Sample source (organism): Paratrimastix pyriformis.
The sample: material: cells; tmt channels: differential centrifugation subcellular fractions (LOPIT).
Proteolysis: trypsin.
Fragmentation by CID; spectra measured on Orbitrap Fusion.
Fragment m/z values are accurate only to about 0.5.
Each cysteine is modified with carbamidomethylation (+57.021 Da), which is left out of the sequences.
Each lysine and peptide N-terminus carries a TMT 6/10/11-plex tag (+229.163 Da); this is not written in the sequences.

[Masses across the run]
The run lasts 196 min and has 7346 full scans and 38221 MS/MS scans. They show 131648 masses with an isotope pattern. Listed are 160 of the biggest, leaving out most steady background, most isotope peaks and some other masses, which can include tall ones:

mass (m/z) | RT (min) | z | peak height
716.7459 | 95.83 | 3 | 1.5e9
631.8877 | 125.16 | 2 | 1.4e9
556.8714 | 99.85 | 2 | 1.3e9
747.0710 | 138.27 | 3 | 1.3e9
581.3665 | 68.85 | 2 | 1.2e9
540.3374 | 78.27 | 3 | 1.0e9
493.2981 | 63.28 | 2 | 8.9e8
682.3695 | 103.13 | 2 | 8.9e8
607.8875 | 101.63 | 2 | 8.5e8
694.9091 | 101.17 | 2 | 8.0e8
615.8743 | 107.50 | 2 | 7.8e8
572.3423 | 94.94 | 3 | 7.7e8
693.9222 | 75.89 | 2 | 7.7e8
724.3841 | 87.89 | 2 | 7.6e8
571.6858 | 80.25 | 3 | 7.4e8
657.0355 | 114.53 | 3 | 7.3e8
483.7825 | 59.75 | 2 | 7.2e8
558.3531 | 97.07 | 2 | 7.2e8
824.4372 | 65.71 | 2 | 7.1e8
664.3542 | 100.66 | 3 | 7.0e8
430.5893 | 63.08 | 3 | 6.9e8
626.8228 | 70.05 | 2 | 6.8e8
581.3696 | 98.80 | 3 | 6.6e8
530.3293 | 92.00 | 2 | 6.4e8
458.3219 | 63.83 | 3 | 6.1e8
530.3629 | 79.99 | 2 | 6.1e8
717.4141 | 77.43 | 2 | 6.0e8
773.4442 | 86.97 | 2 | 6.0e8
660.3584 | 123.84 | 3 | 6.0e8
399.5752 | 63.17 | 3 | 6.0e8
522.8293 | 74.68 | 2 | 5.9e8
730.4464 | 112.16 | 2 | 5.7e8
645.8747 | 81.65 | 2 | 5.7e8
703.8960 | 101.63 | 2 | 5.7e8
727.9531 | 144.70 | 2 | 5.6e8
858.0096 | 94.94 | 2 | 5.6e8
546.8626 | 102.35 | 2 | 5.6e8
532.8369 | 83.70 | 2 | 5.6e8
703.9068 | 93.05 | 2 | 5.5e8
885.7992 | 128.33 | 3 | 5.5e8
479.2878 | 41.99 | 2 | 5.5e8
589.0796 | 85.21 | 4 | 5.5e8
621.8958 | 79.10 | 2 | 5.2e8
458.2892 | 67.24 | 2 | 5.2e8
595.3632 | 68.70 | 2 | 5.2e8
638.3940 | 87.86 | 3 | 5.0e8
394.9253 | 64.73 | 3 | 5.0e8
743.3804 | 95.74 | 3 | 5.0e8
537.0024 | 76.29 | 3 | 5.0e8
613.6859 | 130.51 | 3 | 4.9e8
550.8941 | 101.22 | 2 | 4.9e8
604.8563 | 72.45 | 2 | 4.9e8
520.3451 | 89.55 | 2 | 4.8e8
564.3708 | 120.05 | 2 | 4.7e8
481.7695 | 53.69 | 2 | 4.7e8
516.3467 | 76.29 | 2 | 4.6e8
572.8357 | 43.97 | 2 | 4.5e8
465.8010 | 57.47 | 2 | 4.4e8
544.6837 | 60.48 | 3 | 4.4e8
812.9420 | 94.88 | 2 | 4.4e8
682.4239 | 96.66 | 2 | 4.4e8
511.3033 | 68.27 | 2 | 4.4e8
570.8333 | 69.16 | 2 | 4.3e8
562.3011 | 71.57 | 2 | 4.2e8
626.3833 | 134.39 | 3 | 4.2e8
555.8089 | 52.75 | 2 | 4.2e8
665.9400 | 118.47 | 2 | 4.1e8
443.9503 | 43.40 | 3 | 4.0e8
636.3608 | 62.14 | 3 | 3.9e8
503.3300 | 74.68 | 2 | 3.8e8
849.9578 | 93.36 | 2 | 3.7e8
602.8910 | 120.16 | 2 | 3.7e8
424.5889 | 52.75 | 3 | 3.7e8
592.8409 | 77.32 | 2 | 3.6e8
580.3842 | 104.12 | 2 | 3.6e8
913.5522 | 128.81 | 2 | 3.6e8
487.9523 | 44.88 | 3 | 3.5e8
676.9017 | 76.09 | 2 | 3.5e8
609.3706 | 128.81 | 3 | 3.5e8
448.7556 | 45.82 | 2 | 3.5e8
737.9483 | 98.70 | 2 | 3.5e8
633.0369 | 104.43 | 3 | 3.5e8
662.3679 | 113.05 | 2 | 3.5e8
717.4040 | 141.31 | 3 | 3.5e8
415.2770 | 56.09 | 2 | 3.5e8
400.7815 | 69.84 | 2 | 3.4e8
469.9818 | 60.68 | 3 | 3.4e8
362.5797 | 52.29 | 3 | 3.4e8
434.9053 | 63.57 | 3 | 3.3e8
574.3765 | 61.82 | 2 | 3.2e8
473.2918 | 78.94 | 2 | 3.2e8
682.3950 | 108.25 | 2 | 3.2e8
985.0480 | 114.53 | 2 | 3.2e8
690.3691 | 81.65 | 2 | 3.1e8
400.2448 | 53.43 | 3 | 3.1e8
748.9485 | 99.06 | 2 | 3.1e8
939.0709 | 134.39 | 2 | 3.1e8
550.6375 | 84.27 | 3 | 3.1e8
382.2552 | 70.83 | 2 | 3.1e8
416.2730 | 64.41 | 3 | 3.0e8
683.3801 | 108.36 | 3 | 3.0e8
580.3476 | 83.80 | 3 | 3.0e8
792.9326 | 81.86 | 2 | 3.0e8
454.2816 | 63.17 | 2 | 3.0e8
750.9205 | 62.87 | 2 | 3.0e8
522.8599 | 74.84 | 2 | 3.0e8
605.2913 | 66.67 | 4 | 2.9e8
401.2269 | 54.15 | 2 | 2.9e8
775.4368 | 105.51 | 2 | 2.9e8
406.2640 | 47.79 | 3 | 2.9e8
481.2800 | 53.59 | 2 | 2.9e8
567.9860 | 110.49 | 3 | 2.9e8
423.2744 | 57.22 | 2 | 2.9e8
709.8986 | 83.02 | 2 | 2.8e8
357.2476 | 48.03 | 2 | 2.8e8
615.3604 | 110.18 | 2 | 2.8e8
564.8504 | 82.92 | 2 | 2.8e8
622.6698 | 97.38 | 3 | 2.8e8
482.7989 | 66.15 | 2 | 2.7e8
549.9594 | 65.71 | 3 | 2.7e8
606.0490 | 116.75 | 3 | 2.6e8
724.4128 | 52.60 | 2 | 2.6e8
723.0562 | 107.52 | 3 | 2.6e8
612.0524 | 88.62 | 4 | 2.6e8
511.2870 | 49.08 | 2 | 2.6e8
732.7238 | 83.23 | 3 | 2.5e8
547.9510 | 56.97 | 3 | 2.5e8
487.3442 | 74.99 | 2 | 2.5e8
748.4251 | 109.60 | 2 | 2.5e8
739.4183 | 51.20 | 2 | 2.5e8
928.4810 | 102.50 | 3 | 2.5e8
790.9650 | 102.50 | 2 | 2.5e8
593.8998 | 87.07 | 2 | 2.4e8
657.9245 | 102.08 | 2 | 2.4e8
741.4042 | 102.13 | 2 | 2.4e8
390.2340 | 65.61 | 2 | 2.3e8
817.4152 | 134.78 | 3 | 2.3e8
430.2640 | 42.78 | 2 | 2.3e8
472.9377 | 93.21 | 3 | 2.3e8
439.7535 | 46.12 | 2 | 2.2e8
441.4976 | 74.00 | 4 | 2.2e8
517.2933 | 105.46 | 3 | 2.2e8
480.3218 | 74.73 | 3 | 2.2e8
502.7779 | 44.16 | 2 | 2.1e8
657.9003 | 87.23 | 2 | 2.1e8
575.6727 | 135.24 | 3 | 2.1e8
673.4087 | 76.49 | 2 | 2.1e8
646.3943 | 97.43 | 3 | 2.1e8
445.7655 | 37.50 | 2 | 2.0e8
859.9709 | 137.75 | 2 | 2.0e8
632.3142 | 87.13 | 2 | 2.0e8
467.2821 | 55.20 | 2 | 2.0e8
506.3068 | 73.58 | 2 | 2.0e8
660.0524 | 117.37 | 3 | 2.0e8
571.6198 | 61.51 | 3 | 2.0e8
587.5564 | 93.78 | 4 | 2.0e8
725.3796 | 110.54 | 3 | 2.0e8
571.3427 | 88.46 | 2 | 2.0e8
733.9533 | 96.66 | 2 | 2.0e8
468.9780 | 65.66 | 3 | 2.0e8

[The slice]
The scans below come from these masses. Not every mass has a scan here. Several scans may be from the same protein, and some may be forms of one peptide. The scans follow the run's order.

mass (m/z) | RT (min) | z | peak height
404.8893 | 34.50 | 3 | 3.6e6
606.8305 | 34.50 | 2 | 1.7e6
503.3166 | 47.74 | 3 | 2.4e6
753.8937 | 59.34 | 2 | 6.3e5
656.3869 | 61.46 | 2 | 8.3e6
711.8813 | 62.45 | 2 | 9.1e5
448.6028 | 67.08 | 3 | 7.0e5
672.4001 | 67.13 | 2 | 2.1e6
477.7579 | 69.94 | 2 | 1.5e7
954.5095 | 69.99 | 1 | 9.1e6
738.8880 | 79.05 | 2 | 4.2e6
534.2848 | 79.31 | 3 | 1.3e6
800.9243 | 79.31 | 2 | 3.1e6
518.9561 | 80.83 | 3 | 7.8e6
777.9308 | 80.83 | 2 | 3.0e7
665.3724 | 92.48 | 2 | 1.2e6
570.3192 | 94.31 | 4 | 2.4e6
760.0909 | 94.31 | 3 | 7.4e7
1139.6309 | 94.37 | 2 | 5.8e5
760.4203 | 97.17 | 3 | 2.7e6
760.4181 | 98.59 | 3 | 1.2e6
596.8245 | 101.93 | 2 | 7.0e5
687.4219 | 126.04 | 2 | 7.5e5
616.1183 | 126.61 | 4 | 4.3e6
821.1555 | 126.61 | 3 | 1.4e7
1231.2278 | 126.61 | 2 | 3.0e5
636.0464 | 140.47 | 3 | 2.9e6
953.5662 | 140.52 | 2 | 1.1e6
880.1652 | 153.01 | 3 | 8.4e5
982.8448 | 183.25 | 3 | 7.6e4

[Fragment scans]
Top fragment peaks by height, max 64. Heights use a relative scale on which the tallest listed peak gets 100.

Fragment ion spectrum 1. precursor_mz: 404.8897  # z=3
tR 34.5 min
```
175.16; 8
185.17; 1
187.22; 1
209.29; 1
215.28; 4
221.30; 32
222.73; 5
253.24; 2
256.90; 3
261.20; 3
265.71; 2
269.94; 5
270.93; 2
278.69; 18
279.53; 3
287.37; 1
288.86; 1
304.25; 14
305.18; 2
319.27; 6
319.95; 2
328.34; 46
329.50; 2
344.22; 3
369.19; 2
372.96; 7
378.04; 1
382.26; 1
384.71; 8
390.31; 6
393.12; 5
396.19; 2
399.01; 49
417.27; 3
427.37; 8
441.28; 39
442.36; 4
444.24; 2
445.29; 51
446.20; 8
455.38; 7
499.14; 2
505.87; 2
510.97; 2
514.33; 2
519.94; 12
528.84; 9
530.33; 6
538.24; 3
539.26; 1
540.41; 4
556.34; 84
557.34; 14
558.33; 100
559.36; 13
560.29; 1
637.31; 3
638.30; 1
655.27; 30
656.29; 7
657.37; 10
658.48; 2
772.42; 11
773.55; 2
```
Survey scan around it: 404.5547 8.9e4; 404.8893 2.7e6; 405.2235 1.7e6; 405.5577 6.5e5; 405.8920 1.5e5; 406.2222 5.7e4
Match: VQVTDHER
Chance of being right: 0.98
Ion assignments: 175.16 = y1; 304.25 = y2; 441.28 = y3; 221.30 = y3(2+); 556.34 = y4; 278.69 = y4(2+); 657.37 = y5; 772.42 = b5; 455.38 = b6(2+); 519.94 = b7(2+); 399.01 = parent-18(3+); 442.36 = y3 13C; 557.34 = y4 13C; 658.48 = y5 13C; 773.55 = b5 13C

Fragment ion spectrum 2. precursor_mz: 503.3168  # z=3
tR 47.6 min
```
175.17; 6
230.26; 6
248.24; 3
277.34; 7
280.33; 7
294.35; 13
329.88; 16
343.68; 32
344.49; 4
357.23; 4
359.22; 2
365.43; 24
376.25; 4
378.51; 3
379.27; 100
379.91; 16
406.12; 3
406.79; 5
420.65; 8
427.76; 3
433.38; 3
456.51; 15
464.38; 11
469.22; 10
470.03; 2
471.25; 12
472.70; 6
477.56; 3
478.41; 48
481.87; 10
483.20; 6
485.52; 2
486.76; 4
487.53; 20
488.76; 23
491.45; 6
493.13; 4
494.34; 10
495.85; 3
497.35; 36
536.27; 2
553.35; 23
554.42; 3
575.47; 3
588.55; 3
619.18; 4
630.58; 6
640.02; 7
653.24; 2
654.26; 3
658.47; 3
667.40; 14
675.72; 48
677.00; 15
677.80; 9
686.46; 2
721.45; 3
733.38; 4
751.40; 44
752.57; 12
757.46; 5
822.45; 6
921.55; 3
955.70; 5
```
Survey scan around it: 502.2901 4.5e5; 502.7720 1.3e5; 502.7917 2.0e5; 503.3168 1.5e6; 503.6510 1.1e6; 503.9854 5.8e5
Match: KVAPTPPPSR
Chance of being right: 0.99
Ion assignments: 175.17 = y1; 359.22 = y3; 456.51 = y4; 553.35 = y5; 277.34 = y5(2+); 654.26 = y6; 751.40 = y7; 376.25 = y7(2+); 822.45 = y8; 921.55 = y9; 294.35 = b1(2+); 686.46 = b2; 343.68 = b2(2+); 757.46 = b3; 379.27 = b3(2+); 955.70 = b5; 478.41 = b5(2+); 575.47 = b7(2+); 667.40 = b9(2+); 497.35 = parent-18(3+); 554.42 = y5 13C; 752.57 = y7 13C

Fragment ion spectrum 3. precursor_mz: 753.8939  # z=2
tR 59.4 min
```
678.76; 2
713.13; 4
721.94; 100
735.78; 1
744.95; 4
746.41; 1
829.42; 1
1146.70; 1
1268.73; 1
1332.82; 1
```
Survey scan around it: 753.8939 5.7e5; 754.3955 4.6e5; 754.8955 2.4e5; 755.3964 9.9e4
Match: TAM(+15.99)ENQIIGER
Chance of being right: 0.90
Ion assignments: 1146.70 = b8; 1332.82 = b10; 744.95 = parent-18(2+)

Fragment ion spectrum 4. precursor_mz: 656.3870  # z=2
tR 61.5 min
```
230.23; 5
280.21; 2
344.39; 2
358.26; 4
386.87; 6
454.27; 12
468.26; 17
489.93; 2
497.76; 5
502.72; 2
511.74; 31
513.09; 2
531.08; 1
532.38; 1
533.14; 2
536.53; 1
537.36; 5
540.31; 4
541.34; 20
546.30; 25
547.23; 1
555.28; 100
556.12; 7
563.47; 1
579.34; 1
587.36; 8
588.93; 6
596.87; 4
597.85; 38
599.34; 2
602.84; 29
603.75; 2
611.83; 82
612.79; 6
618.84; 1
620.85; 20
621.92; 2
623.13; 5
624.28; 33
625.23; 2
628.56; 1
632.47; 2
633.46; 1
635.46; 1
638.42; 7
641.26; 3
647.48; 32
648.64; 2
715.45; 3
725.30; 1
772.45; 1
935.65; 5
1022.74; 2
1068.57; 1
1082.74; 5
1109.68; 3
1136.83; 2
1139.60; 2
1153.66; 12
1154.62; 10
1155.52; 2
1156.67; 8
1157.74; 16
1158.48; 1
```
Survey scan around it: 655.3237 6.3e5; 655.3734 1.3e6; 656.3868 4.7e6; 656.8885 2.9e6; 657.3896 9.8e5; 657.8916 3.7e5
Match: KQGYSSLA
Chance of being right: 0.99
Ion assignments: 540.31 = y5; 587.36 = b1; 715.45 = b2; 935.65 = b4; 468.26 = b4(2+); 1022.74 = b5; 511.74 = b5(2+); 1109.68 = b6; 555.28 = b6(2+); 611.83 = b7(2+); 546.30 = b6-18(2+); 602.84 = b7-18(2+); 647.48 = parent-18(2+)

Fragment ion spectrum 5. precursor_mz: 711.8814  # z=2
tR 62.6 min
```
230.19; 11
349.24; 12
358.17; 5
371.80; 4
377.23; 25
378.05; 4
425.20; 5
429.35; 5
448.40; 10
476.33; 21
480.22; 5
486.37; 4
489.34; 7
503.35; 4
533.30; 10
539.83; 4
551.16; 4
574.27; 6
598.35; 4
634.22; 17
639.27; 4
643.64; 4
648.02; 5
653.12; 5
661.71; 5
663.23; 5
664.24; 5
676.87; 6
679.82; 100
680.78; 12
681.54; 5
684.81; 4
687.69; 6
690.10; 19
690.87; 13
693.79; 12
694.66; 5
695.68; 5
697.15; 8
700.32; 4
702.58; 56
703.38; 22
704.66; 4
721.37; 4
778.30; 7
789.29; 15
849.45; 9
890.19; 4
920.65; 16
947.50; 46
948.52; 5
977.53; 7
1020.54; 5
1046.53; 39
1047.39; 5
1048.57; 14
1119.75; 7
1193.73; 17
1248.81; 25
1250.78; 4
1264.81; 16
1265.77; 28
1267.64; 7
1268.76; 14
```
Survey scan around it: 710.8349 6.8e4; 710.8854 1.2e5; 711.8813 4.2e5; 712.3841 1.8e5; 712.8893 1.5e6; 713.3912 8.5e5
Match: FVGTSGAAGAAER
Chance of being right: 0.99
Ion assignments: 503.35 = y5; 574.27 = y6; 789.29 = y9; 947.50 = y11; 1046.53 = y12; 377.23 = b1; 476.33 = b2; 533.30 = b3; 634.22 = b4; 721.37 = b5; 778.30 = b6; 849.45 = b7; 920.65 = b8; 977.53 = b9; 1048.57 = b10; 1119.75 = b11; 358.17 = y3-17; 349.24 = a1; 448.40 = a2; 1020.54 = a10; 378.05 = b1 13C; 948.52 = y11 13C; 1047.39 = y12 13C

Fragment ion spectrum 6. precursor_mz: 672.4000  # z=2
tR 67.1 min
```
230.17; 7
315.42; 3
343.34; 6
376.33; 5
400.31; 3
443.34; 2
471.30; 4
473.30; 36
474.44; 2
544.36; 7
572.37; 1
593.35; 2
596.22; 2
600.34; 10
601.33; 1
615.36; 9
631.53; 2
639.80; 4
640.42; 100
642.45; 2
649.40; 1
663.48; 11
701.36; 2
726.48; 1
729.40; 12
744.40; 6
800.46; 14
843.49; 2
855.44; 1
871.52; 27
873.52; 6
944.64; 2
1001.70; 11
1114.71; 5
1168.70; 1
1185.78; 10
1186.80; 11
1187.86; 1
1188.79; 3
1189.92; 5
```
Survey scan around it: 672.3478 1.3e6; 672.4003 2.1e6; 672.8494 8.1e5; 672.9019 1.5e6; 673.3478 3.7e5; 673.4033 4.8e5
Match: LGAEEAAPK
Chance of being right: 0.99
Ion assignments: 376.33 = y1; 473.30 = y2; 544.36 = y3; 615.36 = y4; 744.40 = y5; 873.52 = y6; 944.64 = y7; 1001.70 = y8; 343.34 = b1; 400.31 = b2; 471.30 = b3; 600.34 = b4; 729.40 = b5; 800.46 = b6; 871.52 = b7; 726.48 = y5-18; 315.42 = a1; 443.34 = a3; 843.49 = a7; 663.48 = parent-18(2+); 474.44 = y2 13C; 601.33 = b4 13C

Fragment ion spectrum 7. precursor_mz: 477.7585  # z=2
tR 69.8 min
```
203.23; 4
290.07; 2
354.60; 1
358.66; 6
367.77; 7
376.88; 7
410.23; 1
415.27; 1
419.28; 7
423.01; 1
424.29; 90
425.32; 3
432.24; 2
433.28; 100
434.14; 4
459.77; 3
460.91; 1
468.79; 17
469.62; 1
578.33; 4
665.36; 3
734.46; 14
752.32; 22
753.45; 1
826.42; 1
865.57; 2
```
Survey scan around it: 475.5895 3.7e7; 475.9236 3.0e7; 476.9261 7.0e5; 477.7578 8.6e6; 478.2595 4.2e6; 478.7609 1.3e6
Against scan 4, this peptide measures about 357.26 Da lighter. Moved by the same mass: that scan's b4 to 578.33 (b3 here), b5 to 665.36 (b4 here), b6 to 752.32 (b5 here).
Match: QGYSSLA
Chance of being right: 0.99
Ion assignments: 203.23 = y2; 578.33 = b3; 665.36 = b4; 752.32 = b5; 865.57 = b6; 734.46 = b5-18; 468.79 = parent-18(2+); 753.45 = b5 13C

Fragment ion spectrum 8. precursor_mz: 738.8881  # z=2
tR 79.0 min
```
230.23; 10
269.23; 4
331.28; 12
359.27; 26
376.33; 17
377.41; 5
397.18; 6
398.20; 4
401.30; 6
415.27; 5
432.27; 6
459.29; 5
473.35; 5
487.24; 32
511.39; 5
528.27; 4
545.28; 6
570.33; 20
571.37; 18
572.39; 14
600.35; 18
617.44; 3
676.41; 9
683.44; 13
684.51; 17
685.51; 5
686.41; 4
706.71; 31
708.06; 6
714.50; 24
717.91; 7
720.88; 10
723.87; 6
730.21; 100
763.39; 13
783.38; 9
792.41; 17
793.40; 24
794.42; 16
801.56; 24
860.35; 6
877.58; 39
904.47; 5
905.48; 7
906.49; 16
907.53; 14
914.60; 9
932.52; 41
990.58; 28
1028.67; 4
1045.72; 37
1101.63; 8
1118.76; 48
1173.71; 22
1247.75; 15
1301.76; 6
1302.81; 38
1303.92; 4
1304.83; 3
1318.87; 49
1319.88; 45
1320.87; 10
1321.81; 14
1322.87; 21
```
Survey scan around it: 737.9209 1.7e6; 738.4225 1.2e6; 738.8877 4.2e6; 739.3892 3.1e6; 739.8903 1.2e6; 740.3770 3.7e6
Match: EQINSMLQER
Chance of being right: 0.99
Ion assignments: 432.27 = y3; 545.28 = y4; 676.41 = y5; 763.39 = y6; 877.58 = y7; 990.58 = y8; 1118.76 = y9; 359.27 = b1; 487.24 = b2; 600.35 = b3; 714.50 = b4; 801.56 = b5; 932.52 = b6; 1045.72 = b7; 1173.71 = b8; 1302.81 = b9; 415.27 = y3-17; 528.27 = y4-17; 860.35 = y7-17; 1101.63 = y9-17; 783.38 = b5-18; 914.60 = b6-18; 1028.67 = b7-17; 331.28 = a1; 459.29 = a2; 730.21 = parent-18(2+); 1303.92 = b9 13C

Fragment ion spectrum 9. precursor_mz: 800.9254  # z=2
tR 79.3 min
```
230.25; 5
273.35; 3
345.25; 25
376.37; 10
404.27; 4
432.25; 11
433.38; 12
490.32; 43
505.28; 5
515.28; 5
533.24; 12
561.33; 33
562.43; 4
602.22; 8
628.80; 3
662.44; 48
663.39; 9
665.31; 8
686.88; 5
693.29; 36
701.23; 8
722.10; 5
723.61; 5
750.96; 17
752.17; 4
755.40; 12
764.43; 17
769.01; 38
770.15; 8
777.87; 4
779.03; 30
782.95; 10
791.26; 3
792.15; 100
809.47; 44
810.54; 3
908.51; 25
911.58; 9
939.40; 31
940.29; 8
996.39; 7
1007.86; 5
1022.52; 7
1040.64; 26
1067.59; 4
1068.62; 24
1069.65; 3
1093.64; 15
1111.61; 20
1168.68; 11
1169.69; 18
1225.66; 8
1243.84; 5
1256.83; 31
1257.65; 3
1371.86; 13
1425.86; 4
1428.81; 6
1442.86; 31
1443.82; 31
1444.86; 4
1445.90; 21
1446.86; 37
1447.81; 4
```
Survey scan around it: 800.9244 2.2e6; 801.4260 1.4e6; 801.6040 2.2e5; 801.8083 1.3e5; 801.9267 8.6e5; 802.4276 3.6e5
Match: DSTCVFTAGGK
Chance of being right: 0.99
Ion assignments: 376.37 = y1; 433.38 = y2; 490.32 = y3; 561.33 = y4; 662.44 = y5; 809.47 = y6; 908.51 = y7; 1068.62 = y8; 1169.69 = y9; 1256.83 = y10; 628.80 = y10(2+); 345.25 = b1; 432.25 = b2; 533.24 = b3; 693.29 = b4; 939.40 = b6; 1040.64 = b7; 1111.61 = b8; 1168.68 = b9; 1225.66 = b10; 515.28 = b3-18; 1022.52 = b7-18; 1093.64 = b8-18; 404.27 = a2; 505.28 = a3; 665.31 = a4; 764.43 = a5; 792.15 = parent-18(2+); 562.43 = y4 13C; 663.39 = y5 13C; 810.54 = y6 13C; 940.29 = b6 13C; 1069.65 = y8 13C; 1257.65 = y10 13C

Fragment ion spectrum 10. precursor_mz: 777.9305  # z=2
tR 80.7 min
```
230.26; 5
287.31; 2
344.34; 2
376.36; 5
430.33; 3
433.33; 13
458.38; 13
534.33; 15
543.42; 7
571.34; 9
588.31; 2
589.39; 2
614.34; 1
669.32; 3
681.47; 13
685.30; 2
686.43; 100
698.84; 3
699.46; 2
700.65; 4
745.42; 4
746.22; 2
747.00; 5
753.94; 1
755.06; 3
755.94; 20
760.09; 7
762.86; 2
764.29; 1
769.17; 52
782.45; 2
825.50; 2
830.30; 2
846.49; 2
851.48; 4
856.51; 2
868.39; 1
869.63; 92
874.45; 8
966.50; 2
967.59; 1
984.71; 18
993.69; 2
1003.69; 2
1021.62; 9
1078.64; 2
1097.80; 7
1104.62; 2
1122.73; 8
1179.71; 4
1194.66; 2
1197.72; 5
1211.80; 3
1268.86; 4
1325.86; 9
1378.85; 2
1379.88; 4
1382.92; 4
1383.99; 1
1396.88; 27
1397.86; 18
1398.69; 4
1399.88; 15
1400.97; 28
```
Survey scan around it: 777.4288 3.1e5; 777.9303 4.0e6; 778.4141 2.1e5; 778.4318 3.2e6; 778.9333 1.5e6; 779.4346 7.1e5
Match: GGNLDSTFTGK
Chance of being right: 0.99
Ion assignments: 376.36 = y1; 433.33 = y2; 534.33 = y3; 681.47 = y4; 869.63 = y6; 984.71 = y7; 1097.80 = y8; 1211.80 = y9; 1268.86 = y10; 287.31 = b1; 344.34 = b2; 458.38 = b3; 571.34 = b4; 686.43 = b5; 874.45 = b7; 1021.62 = b8; 1122.73 = b9; 1179.71 = b10; 851.48 = y6-18; 669.32 = b5-17; 856.51 = b7-18; 1003.69 = b8-18; 1104.62 = b9-18; 430.33 = a3; 543.42 = a4; 745.42 = a6; 846.49 = a7; 993.69 = a8; 769.17 = parent-18(2+)

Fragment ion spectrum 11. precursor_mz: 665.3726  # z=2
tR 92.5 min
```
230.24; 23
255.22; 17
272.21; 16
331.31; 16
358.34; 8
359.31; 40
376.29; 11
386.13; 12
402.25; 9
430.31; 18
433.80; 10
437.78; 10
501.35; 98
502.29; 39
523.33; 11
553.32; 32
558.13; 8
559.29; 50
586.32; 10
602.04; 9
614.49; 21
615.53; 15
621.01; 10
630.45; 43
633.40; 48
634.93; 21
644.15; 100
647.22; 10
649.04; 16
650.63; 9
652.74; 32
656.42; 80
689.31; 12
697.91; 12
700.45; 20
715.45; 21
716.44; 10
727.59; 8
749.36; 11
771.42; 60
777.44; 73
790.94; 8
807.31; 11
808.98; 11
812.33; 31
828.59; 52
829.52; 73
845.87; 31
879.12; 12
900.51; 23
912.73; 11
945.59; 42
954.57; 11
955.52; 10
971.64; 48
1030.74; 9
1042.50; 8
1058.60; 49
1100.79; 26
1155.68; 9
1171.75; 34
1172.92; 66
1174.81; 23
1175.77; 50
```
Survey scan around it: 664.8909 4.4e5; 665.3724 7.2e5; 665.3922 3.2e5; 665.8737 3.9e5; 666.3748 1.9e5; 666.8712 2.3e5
Match: EAEAFPALPR
Chance of being right: 0.99
Ion assignments: 272.21 = y2; 553.32 = y5; 700.45 = y6; 771.42 = y7; 900.51 = y8; 971.64 = y9; 359.31 = b1; 430.31 = b2; 559.29 = b3; 630.45 = b4; 777.44 = b5; 945.59 = b7; 1058.60 = b8; 1155.68 = b9; 255.22 = y2-17; 954.57 = y9-17; 331.31 = a1; 402.25 = a2; 656.42 = parent-18(2+)

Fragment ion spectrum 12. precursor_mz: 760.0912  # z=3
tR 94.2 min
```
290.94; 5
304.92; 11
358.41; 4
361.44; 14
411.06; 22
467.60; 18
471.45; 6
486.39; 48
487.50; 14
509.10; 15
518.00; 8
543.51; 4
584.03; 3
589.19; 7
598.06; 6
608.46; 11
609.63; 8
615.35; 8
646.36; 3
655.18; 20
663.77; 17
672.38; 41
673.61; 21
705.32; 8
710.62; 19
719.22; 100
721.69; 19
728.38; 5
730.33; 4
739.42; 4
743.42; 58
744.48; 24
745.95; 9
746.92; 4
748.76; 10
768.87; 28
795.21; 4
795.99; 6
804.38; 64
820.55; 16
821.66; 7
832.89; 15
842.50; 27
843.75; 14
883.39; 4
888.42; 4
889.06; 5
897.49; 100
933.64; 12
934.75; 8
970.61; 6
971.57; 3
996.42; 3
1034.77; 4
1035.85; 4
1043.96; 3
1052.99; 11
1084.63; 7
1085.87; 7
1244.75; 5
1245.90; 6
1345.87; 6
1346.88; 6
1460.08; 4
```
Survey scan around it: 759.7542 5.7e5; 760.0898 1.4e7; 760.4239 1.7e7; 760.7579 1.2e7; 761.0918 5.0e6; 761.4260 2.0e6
Match: QIHIVLTCNQVAGEPTIR
Chance of being right: 0.99
Ion assignments: 486.39 = y4; 615.35 = y5; 672.38 = y6; 743.42 = y7; 842.50 = y8; 970.61 = y9; 1084.63 = y10; 1244.75 = y11; 471.45 = b2; 608.46 = b3; 304.92 = b3(2+); 361.44 = b4(2+); 820.55 = b5; 411.06 = b5(2+); 933.64 = b6; 467.60 = b6(2+); 1034.77 = b7; 518.00 = b7(2+); 655.18 = b9(2+); 719.22 = b10(2+); 768.87 = b11(2+); 804.38 = b12(2+); 832.89 = b13(2+); 1052.99 = b17(2+); 487.50 = y4 13C; 744.48 = y7 13C; 821.66 = b5 13C; 934.75 = b6 13C; 971.57 = y9 13C

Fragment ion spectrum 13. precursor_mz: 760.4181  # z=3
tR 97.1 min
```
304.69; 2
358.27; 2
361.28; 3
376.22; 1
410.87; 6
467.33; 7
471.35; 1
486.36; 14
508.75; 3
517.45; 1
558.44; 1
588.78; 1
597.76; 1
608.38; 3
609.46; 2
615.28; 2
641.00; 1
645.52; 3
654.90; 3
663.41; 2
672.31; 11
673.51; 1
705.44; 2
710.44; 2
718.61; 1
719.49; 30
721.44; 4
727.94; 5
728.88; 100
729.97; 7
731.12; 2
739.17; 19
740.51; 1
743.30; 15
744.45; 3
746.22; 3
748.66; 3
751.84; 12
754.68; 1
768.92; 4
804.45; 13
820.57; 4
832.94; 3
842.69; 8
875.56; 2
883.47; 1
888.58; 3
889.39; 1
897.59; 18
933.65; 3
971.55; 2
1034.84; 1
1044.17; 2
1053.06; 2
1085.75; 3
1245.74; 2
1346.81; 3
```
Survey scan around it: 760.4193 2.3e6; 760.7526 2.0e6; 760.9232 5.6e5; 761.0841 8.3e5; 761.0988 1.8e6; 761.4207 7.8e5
Against scan 12, the neutral mass is about 0.98 Da heavier. Recurring here: that scan's b10(2+), b11(2+), b12(2+), b13(2+), y4, y6, y7 and y8.
Match: QIHIVLTCNQ(+0.98)VAGEPTIR
Chance of being right: 0.95
Ion assignments: 486.36 = y4; 672.31 = y6; 743.30 = y7; 842.69 = y8; 971.55 = y9; 1085.75 = y10; 1245.74 = y11; 1346.81 = y12; 608.38 = b3; 304.69 = b3(2+); 361.28 = b4(2+); 820.57 = b5; 410.87 = b5(2+); 933.65 = b6; 467.33 = b6(2+); 654.90 = b9(2+); 719.49 = b10(2+); 768.92 = b11(2+); 804.45 = b12(2+); 832.94 = b13(2+); 897.59 = b14(2+); 888.58 = b14-18(2+); 744.45 = y7 13C

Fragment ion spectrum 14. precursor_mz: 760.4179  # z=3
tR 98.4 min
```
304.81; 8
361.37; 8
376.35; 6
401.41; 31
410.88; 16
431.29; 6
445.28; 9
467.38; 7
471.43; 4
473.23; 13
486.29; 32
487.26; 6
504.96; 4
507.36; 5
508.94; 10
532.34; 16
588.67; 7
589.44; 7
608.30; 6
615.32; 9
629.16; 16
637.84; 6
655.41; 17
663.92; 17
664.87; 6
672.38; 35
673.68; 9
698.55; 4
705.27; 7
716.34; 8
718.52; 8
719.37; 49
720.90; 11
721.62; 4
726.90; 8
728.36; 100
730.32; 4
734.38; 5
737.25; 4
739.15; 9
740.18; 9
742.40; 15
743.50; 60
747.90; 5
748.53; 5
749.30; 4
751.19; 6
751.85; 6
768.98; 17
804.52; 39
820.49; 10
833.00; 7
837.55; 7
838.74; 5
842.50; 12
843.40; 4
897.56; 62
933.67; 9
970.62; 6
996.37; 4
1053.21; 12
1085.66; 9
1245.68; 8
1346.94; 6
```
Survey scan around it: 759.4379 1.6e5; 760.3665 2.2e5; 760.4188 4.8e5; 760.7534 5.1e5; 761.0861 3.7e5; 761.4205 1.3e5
The same precursor as scan 13. A modification may sit on another residue here, which would move the fragments between the two sites. The peaks in common include that scan's b13(2+), b14(2+), y4, y6, y7, y8, y10 and y11.
Match: QIHIVLTCN(+0.98)QVAGEPTIR
Chance of being right: 0.90
Other contenders: QIHIVLTCNQ(+0.98)VAGEPTIR 0.05
Same sequence; the site is what is uncertain.
Ion assignments (top candidate): 486.29 = y4; 615.32 = y5; 672.38 = y6; 743.50 = y7; 842.50 = y8; 970.62 = y9; 1085.66 = y10; 1245.68 = y11; 673.68 = y12(2+); 730.32 = y13(2+); 471.43 = b2; 608.30 = b3; 304.81 = b3(2+); 361.37 = b4(2+); 820.49 = b5; 410.88 = b5(2+); 933.67 = b6; 467.38 = b6(2+); 719.37 = b10(2+); 768.98 = b11(2+); 804.52 = b12(2+); 833.00 = b13(2+); 897.56 = b14(2+); 1053.21 = b17(2+); 655.41 = b9(2+) or y6-17; 487.26 = y4 13C; 843.40 = y8 13C

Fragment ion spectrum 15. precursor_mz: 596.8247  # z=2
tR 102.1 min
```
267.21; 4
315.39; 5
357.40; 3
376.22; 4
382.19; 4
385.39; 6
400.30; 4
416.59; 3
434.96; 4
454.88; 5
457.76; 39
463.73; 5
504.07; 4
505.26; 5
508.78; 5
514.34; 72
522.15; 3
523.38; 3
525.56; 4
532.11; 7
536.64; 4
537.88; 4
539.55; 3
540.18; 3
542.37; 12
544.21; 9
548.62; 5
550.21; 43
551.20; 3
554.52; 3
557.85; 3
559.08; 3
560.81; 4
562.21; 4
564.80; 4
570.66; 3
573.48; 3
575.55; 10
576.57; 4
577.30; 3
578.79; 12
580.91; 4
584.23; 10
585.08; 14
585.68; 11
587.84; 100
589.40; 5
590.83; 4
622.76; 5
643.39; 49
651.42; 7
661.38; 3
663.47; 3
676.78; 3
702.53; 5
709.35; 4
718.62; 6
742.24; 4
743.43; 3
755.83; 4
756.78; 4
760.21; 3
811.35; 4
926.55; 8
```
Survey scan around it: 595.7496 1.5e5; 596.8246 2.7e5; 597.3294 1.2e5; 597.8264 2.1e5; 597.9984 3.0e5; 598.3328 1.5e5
Match: VAAATPADTF
Chance of being right: 0.98
Ion assignments: 267.21 = y2; 550.21 = y5; 400.30 = b2; 542.37 = b4; 643.39 = b5; 926.55 = b8; 514.34 = a4; 587.84 = parent-18(2+); 551.20 = y5 13C

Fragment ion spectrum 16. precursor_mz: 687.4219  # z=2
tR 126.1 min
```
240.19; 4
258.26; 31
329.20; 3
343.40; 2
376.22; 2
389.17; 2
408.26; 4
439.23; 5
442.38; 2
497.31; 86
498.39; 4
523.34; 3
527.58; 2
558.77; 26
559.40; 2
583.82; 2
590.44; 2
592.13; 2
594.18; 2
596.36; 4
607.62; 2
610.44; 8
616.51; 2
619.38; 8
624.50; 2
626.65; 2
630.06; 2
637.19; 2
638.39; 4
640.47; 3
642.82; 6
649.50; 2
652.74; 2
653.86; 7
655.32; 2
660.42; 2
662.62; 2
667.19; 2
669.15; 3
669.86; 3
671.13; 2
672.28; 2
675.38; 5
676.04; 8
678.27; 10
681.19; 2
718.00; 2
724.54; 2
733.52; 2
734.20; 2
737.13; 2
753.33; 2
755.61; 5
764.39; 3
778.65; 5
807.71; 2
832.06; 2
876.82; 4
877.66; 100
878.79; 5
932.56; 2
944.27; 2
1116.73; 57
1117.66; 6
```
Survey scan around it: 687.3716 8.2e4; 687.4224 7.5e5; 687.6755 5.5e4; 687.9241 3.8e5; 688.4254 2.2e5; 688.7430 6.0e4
Match: LVPAPAVPAAPAA
Chance of being right: 0.99
Ion assignments: 258.26 = y3; 329.20 = y4; 497.31 = y6; 596.36 = y7; 764.39 = y9; 610.44 = b4; 778.65 = b6; 877.66 = b7; 1116.73 = b10; 240.19 = y3-18; 678.27 = parent-18(2+); 498.39 = y6 13C; 878.79 = b7 13C; 1117.66 = b10 13C

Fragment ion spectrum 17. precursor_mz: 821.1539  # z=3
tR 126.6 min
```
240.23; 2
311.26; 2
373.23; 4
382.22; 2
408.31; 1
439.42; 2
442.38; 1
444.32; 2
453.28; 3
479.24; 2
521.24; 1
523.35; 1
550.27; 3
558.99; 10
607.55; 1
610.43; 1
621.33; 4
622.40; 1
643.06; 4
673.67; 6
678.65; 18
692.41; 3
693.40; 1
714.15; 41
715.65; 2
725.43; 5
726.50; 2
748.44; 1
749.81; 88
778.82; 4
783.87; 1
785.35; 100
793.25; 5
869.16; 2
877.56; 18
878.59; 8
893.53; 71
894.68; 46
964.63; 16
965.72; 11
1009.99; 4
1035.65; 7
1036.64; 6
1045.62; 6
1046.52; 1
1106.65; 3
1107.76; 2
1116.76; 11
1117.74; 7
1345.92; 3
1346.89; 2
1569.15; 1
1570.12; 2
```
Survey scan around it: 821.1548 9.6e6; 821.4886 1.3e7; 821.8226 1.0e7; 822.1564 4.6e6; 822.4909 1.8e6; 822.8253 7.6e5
Relative to scan 16, this peptide measures about 1087.61 Da heavier. Recurring here: that scan's b4, b7 and b10. Moved by the same mass: scan 16's y3 to 1345.92 (y15 here).
Match: LVPAPAVPAAPAAAAAPAPALAPTR
Chance of being right: 0.99
Ion assignments: 373.23 = y3; 444.32 = y4; 725.43 = y7; 893.53 = y9; 964.63 = y10; 1035.65 = y11; 1106.65 = y12; 1345.92 = y15; 673.67 = y15(2+); 793.25 = y18(2+); 442.38 = b2; 610.43 = b4; 877.56 = b7; 439.42 = b7(2+); 1045.62 = b9; 1116.76 = b10; 558.99 = b10(2+); 643.06 = b12(2+); 678.65 = b13(2+); 714.15 = b14(2+); 749.81 = b15(2+); 785.35 = b16(2+); 726.50 = y7 13C; 878.59 = b7 13C; 894.68 = y9 13C; 965.72 = y10 13C; 1036.64 = y11 13C; 1046.52 = b9 13C; 1107.76 = y12 13C; 1117.74 = b10 13C; 1346.89 = y15 13C

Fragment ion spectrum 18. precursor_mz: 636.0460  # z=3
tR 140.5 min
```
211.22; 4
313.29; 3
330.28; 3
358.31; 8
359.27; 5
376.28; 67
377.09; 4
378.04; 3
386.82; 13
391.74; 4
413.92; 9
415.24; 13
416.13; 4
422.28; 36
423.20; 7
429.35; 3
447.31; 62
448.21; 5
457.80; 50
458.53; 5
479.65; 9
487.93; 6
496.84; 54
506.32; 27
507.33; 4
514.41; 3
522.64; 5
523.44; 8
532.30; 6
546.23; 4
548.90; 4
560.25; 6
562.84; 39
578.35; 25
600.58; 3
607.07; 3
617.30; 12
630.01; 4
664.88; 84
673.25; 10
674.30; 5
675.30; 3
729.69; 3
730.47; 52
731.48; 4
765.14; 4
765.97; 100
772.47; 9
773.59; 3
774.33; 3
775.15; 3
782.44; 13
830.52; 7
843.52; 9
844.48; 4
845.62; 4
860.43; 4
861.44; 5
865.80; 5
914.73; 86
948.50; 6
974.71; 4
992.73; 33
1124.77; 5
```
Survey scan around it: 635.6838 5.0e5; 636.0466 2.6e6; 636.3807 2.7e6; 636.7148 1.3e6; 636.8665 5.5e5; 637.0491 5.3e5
Match: NNLVFMIDLGLAK
Chance of being right: 0.85
Ion assignments: 376.28 = y1; 447.31 = y2; 617.30 = y4; 730.47 = y5; 845.62 = y6; 479.65 = y7(2+); 782.44 = y12(2+); 948.50 = b6; 765.97 = b12(2+); 358.31 = y1-18; 429.35 = y2-18; 664.88 = b10-18(2+); 377.09 = y1 13C; 448.21 = y2 13C; 731.48 = y5 13C

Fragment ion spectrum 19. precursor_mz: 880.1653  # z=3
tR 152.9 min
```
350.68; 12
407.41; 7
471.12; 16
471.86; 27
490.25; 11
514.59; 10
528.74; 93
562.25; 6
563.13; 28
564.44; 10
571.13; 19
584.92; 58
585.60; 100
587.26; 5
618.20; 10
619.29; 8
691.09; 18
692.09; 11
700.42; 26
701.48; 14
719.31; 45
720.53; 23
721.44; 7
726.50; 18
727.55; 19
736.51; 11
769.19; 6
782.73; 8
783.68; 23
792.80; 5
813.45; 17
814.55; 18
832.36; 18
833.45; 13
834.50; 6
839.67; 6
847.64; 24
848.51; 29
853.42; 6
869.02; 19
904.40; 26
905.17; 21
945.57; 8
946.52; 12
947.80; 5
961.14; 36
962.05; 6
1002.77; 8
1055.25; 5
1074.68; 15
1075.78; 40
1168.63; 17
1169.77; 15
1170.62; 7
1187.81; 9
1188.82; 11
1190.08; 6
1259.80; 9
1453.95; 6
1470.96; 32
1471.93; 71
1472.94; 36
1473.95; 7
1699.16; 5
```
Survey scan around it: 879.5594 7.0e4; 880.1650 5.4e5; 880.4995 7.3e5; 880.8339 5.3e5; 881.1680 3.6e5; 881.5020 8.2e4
Match: AVYHIQNLPDAIELLTQTTLR
Chance of being right: 0.99
Ion assignments: 490.25 = y4; 618.20 = y5; 719.31 = y6; 832.36 = y7; 945.57 = y8; 1074.68 = y9; 1187.81 = y10; 1470.96 = y13; 792.80 = y14(2+); 563.13 = b3; 700.42 = b4; 350.68 = b4(2+); 813.45 = b5; 407.41 = b5(2+); 471.12 = b6(2+); 528.74 = b7(2+); 1168.63 = b8; 584.92 = b8(2+); 691.09 = b10(2+); 726.50 = b11(2+); 782.73 = b12(2+); 847.64 = b13(2+); 904.40 = b14(2+) or y16-18(2+); 701.48 = b4 13C; 833.45 = y7 13C

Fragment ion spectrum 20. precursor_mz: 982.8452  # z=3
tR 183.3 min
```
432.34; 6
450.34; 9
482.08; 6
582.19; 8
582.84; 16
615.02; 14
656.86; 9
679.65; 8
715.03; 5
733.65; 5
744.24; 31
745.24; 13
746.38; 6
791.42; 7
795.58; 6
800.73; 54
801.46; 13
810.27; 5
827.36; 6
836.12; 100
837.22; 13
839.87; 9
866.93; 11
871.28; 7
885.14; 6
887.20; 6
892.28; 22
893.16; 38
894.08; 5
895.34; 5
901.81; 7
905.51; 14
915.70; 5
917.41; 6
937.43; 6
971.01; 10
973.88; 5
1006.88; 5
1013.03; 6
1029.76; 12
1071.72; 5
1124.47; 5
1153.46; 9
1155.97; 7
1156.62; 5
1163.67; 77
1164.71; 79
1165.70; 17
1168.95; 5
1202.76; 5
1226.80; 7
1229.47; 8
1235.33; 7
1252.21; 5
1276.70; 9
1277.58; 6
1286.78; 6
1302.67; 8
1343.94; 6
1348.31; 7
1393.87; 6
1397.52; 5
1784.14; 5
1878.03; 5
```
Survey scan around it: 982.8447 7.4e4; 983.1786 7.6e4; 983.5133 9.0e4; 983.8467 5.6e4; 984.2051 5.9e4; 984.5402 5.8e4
Match: SVSLECPLLEELAIPEMGDLAQFR
Chance of being right: 0.90
Ion assignments: 450.34 = y3; 937.43 = y8; 1163.67 = y10; 1276.70 = y11; 795.58 = y14(2+); 905.51 = b6; 615.02 = b9(2+); 679.65 = b10(2+); 744.24 = b11(2+); 800.73 = b12(2+); 836.12 = b13(2+); 1784.14 = b14; 892.28 = b14(2+); 432.34 = y3-18; 1277.58 = y11 13C

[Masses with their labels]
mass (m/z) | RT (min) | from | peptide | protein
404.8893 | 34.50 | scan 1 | VQVTDHER | Rab-GAP TBC domain-containing protein (A0ABQ8UHL5)
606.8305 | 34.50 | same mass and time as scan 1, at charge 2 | VQVTDHER | Rab-GAP TBC domain-containing protein (A0ABQ8UHL5)
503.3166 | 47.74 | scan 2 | KVAPTPPPSR | Translation initiation factor 4E (A0ABQ8UZE5)
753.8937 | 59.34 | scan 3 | TAM(+15.99)ENQIIGER | Band 7 domain-containing protein (A0ABQ8UQP2)
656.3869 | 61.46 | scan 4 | KQGYSSLA | Autophagy-related protein 27 (A0ABQ8UKJ7)
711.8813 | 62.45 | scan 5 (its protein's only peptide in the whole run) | FVGTSGAAGAAER | Uncharacterized protein (A0ABQ8UFN7) (rests on one peptide)
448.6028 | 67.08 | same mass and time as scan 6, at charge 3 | LGAEEAAPK | Translation initiation factor 4E (A0ABQ8UZE5)
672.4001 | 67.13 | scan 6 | LGAEEAAPK | Translation initiation factor 4E (A0ABQ8UZE5)
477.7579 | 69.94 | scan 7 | QGYSSLA | Autophagy-related protein 27 (A0ABQ8UKJ7)
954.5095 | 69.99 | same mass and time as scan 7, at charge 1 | QGYSSLA | Autophagy-related protein 27 (A0ABQ8UKJ7)
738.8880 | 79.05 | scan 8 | EQINSMLQER | Band 7 domain-containing protein (A0ABQ8UQP2)
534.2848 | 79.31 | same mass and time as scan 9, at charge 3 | DSTCVFTAGGK | Autophagy-related protein 27 (A0ABQ8UKJ7)
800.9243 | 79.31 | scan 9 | DSTCVFTAGGK | Autophagy-related protein 27 (A0ABQ8UKJ7)
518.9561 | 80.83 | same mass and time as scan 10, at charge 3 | GGNLDSTFTGK | Autophagy-related protein 27 (A0ABQ8UKJ7)
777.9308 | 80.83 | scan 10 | GGNLDSTFTGK | Autophagy-related protein 27 (A0ABQ8UKJ7)
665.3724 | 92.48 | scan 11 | EAEAFPALPR | Zinc finger protein (A0ABQ8UP74)
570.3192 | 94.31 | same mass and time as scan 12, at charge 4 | QIHIVLTCNQVAGEPTIR | Autophagy-related protein 27 (A0ABQ8UKJ7)
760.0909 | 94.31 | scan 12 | QIHIVLTCNQVAGEPTIR | Autophagy-related protein 27 (A0ABQ8UKJ7)
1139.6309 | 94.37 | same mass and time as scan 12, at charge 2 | QIHIVLTCNQVAGEPTIR | Autophagy-related protein 27 (A0ABQ8UKJ7)
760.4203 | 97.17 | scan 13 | QIHIVLTCNQ(+0.98)VAGEPTIR | Autophagy-related protein 27 (A0ABQ8UKJ7)
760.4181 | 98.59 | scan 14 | QIHIVLTCN(+0.98)QVAGEPTIR (site uncertain) | Autophagy-related protein 27 (A0ABQ8UKJ7)
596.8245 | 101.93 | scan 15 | VAAATPADTF | Autophagy-related protein 27 (A0ABQ8UKJ7)
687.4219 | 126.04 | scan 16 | LVPAPAVPAAPAA | Translation initiation factor 4E (A0ABQ8UZE5)
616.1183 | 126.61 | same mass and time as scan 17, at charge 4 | LVPAPAVPAAPAAAAAPAPALAPTR | Translation initiation factor 4E (A0ABQ8UZE5)
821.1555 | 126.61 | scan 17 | LVPAPAVPAAPAAAAAPAPALAPTR | Translation initiation factor 4E (A0ABQ8UZE5)
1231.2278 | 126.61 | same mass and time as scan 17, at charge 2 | LVPAPAVPAAPAAAAAPAPALAPTR | Translation initiation factor 4E (A0ABQ8UZE5)
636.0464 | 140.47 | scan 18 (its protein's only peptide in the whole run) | NNLVFMIDLGLAK | Casein kinase I (A0ABQ8UN89) (rests on one peptide)
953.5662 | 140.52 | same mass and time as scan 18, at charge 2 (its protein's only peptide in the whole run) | NNLVFMIDLGLAK | Casein kinase I (A0ABQ8UN89) (rests on one peptide)
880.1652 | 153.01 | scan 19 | AVYHIQNLPDAIELLTQTTLR | Band 7 domain-containing protein (A0ABQ8UQP2)
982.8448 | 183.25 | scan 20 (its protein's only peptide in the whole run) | SVSLECPLLEELAIPEMGDLAQFR | Uncharacterized protein (A0ABQ8UTK9) (rests on one peptide)

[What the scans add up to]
- Scans 2, 6, 16 and 17: 4 peptides of Translation initiation factor 4E (PAPYR_155, A0ABQ8UZE5). These scans cover residues 426-434, 772-781 and 789-813 of its 875 residues.
- Scans 3, 8 and 19: 3 peptides of Band 7 domain-containing protein (PAPYR_3000, A0ABQ8UQP2). These scans cover residues 149-169, 185-194 and 222-232 of its 353 residues.
- Scans 4, 7, 9, 10, 12, 13, 14 and 15: 6 peptides of Autophagy-related protein 27 (PAPYR_4120, A0ABQ8UKJ7). These scans cover residues 17-27, 61-71, 97-106, 133-150 and 243-250 of its 250 residues.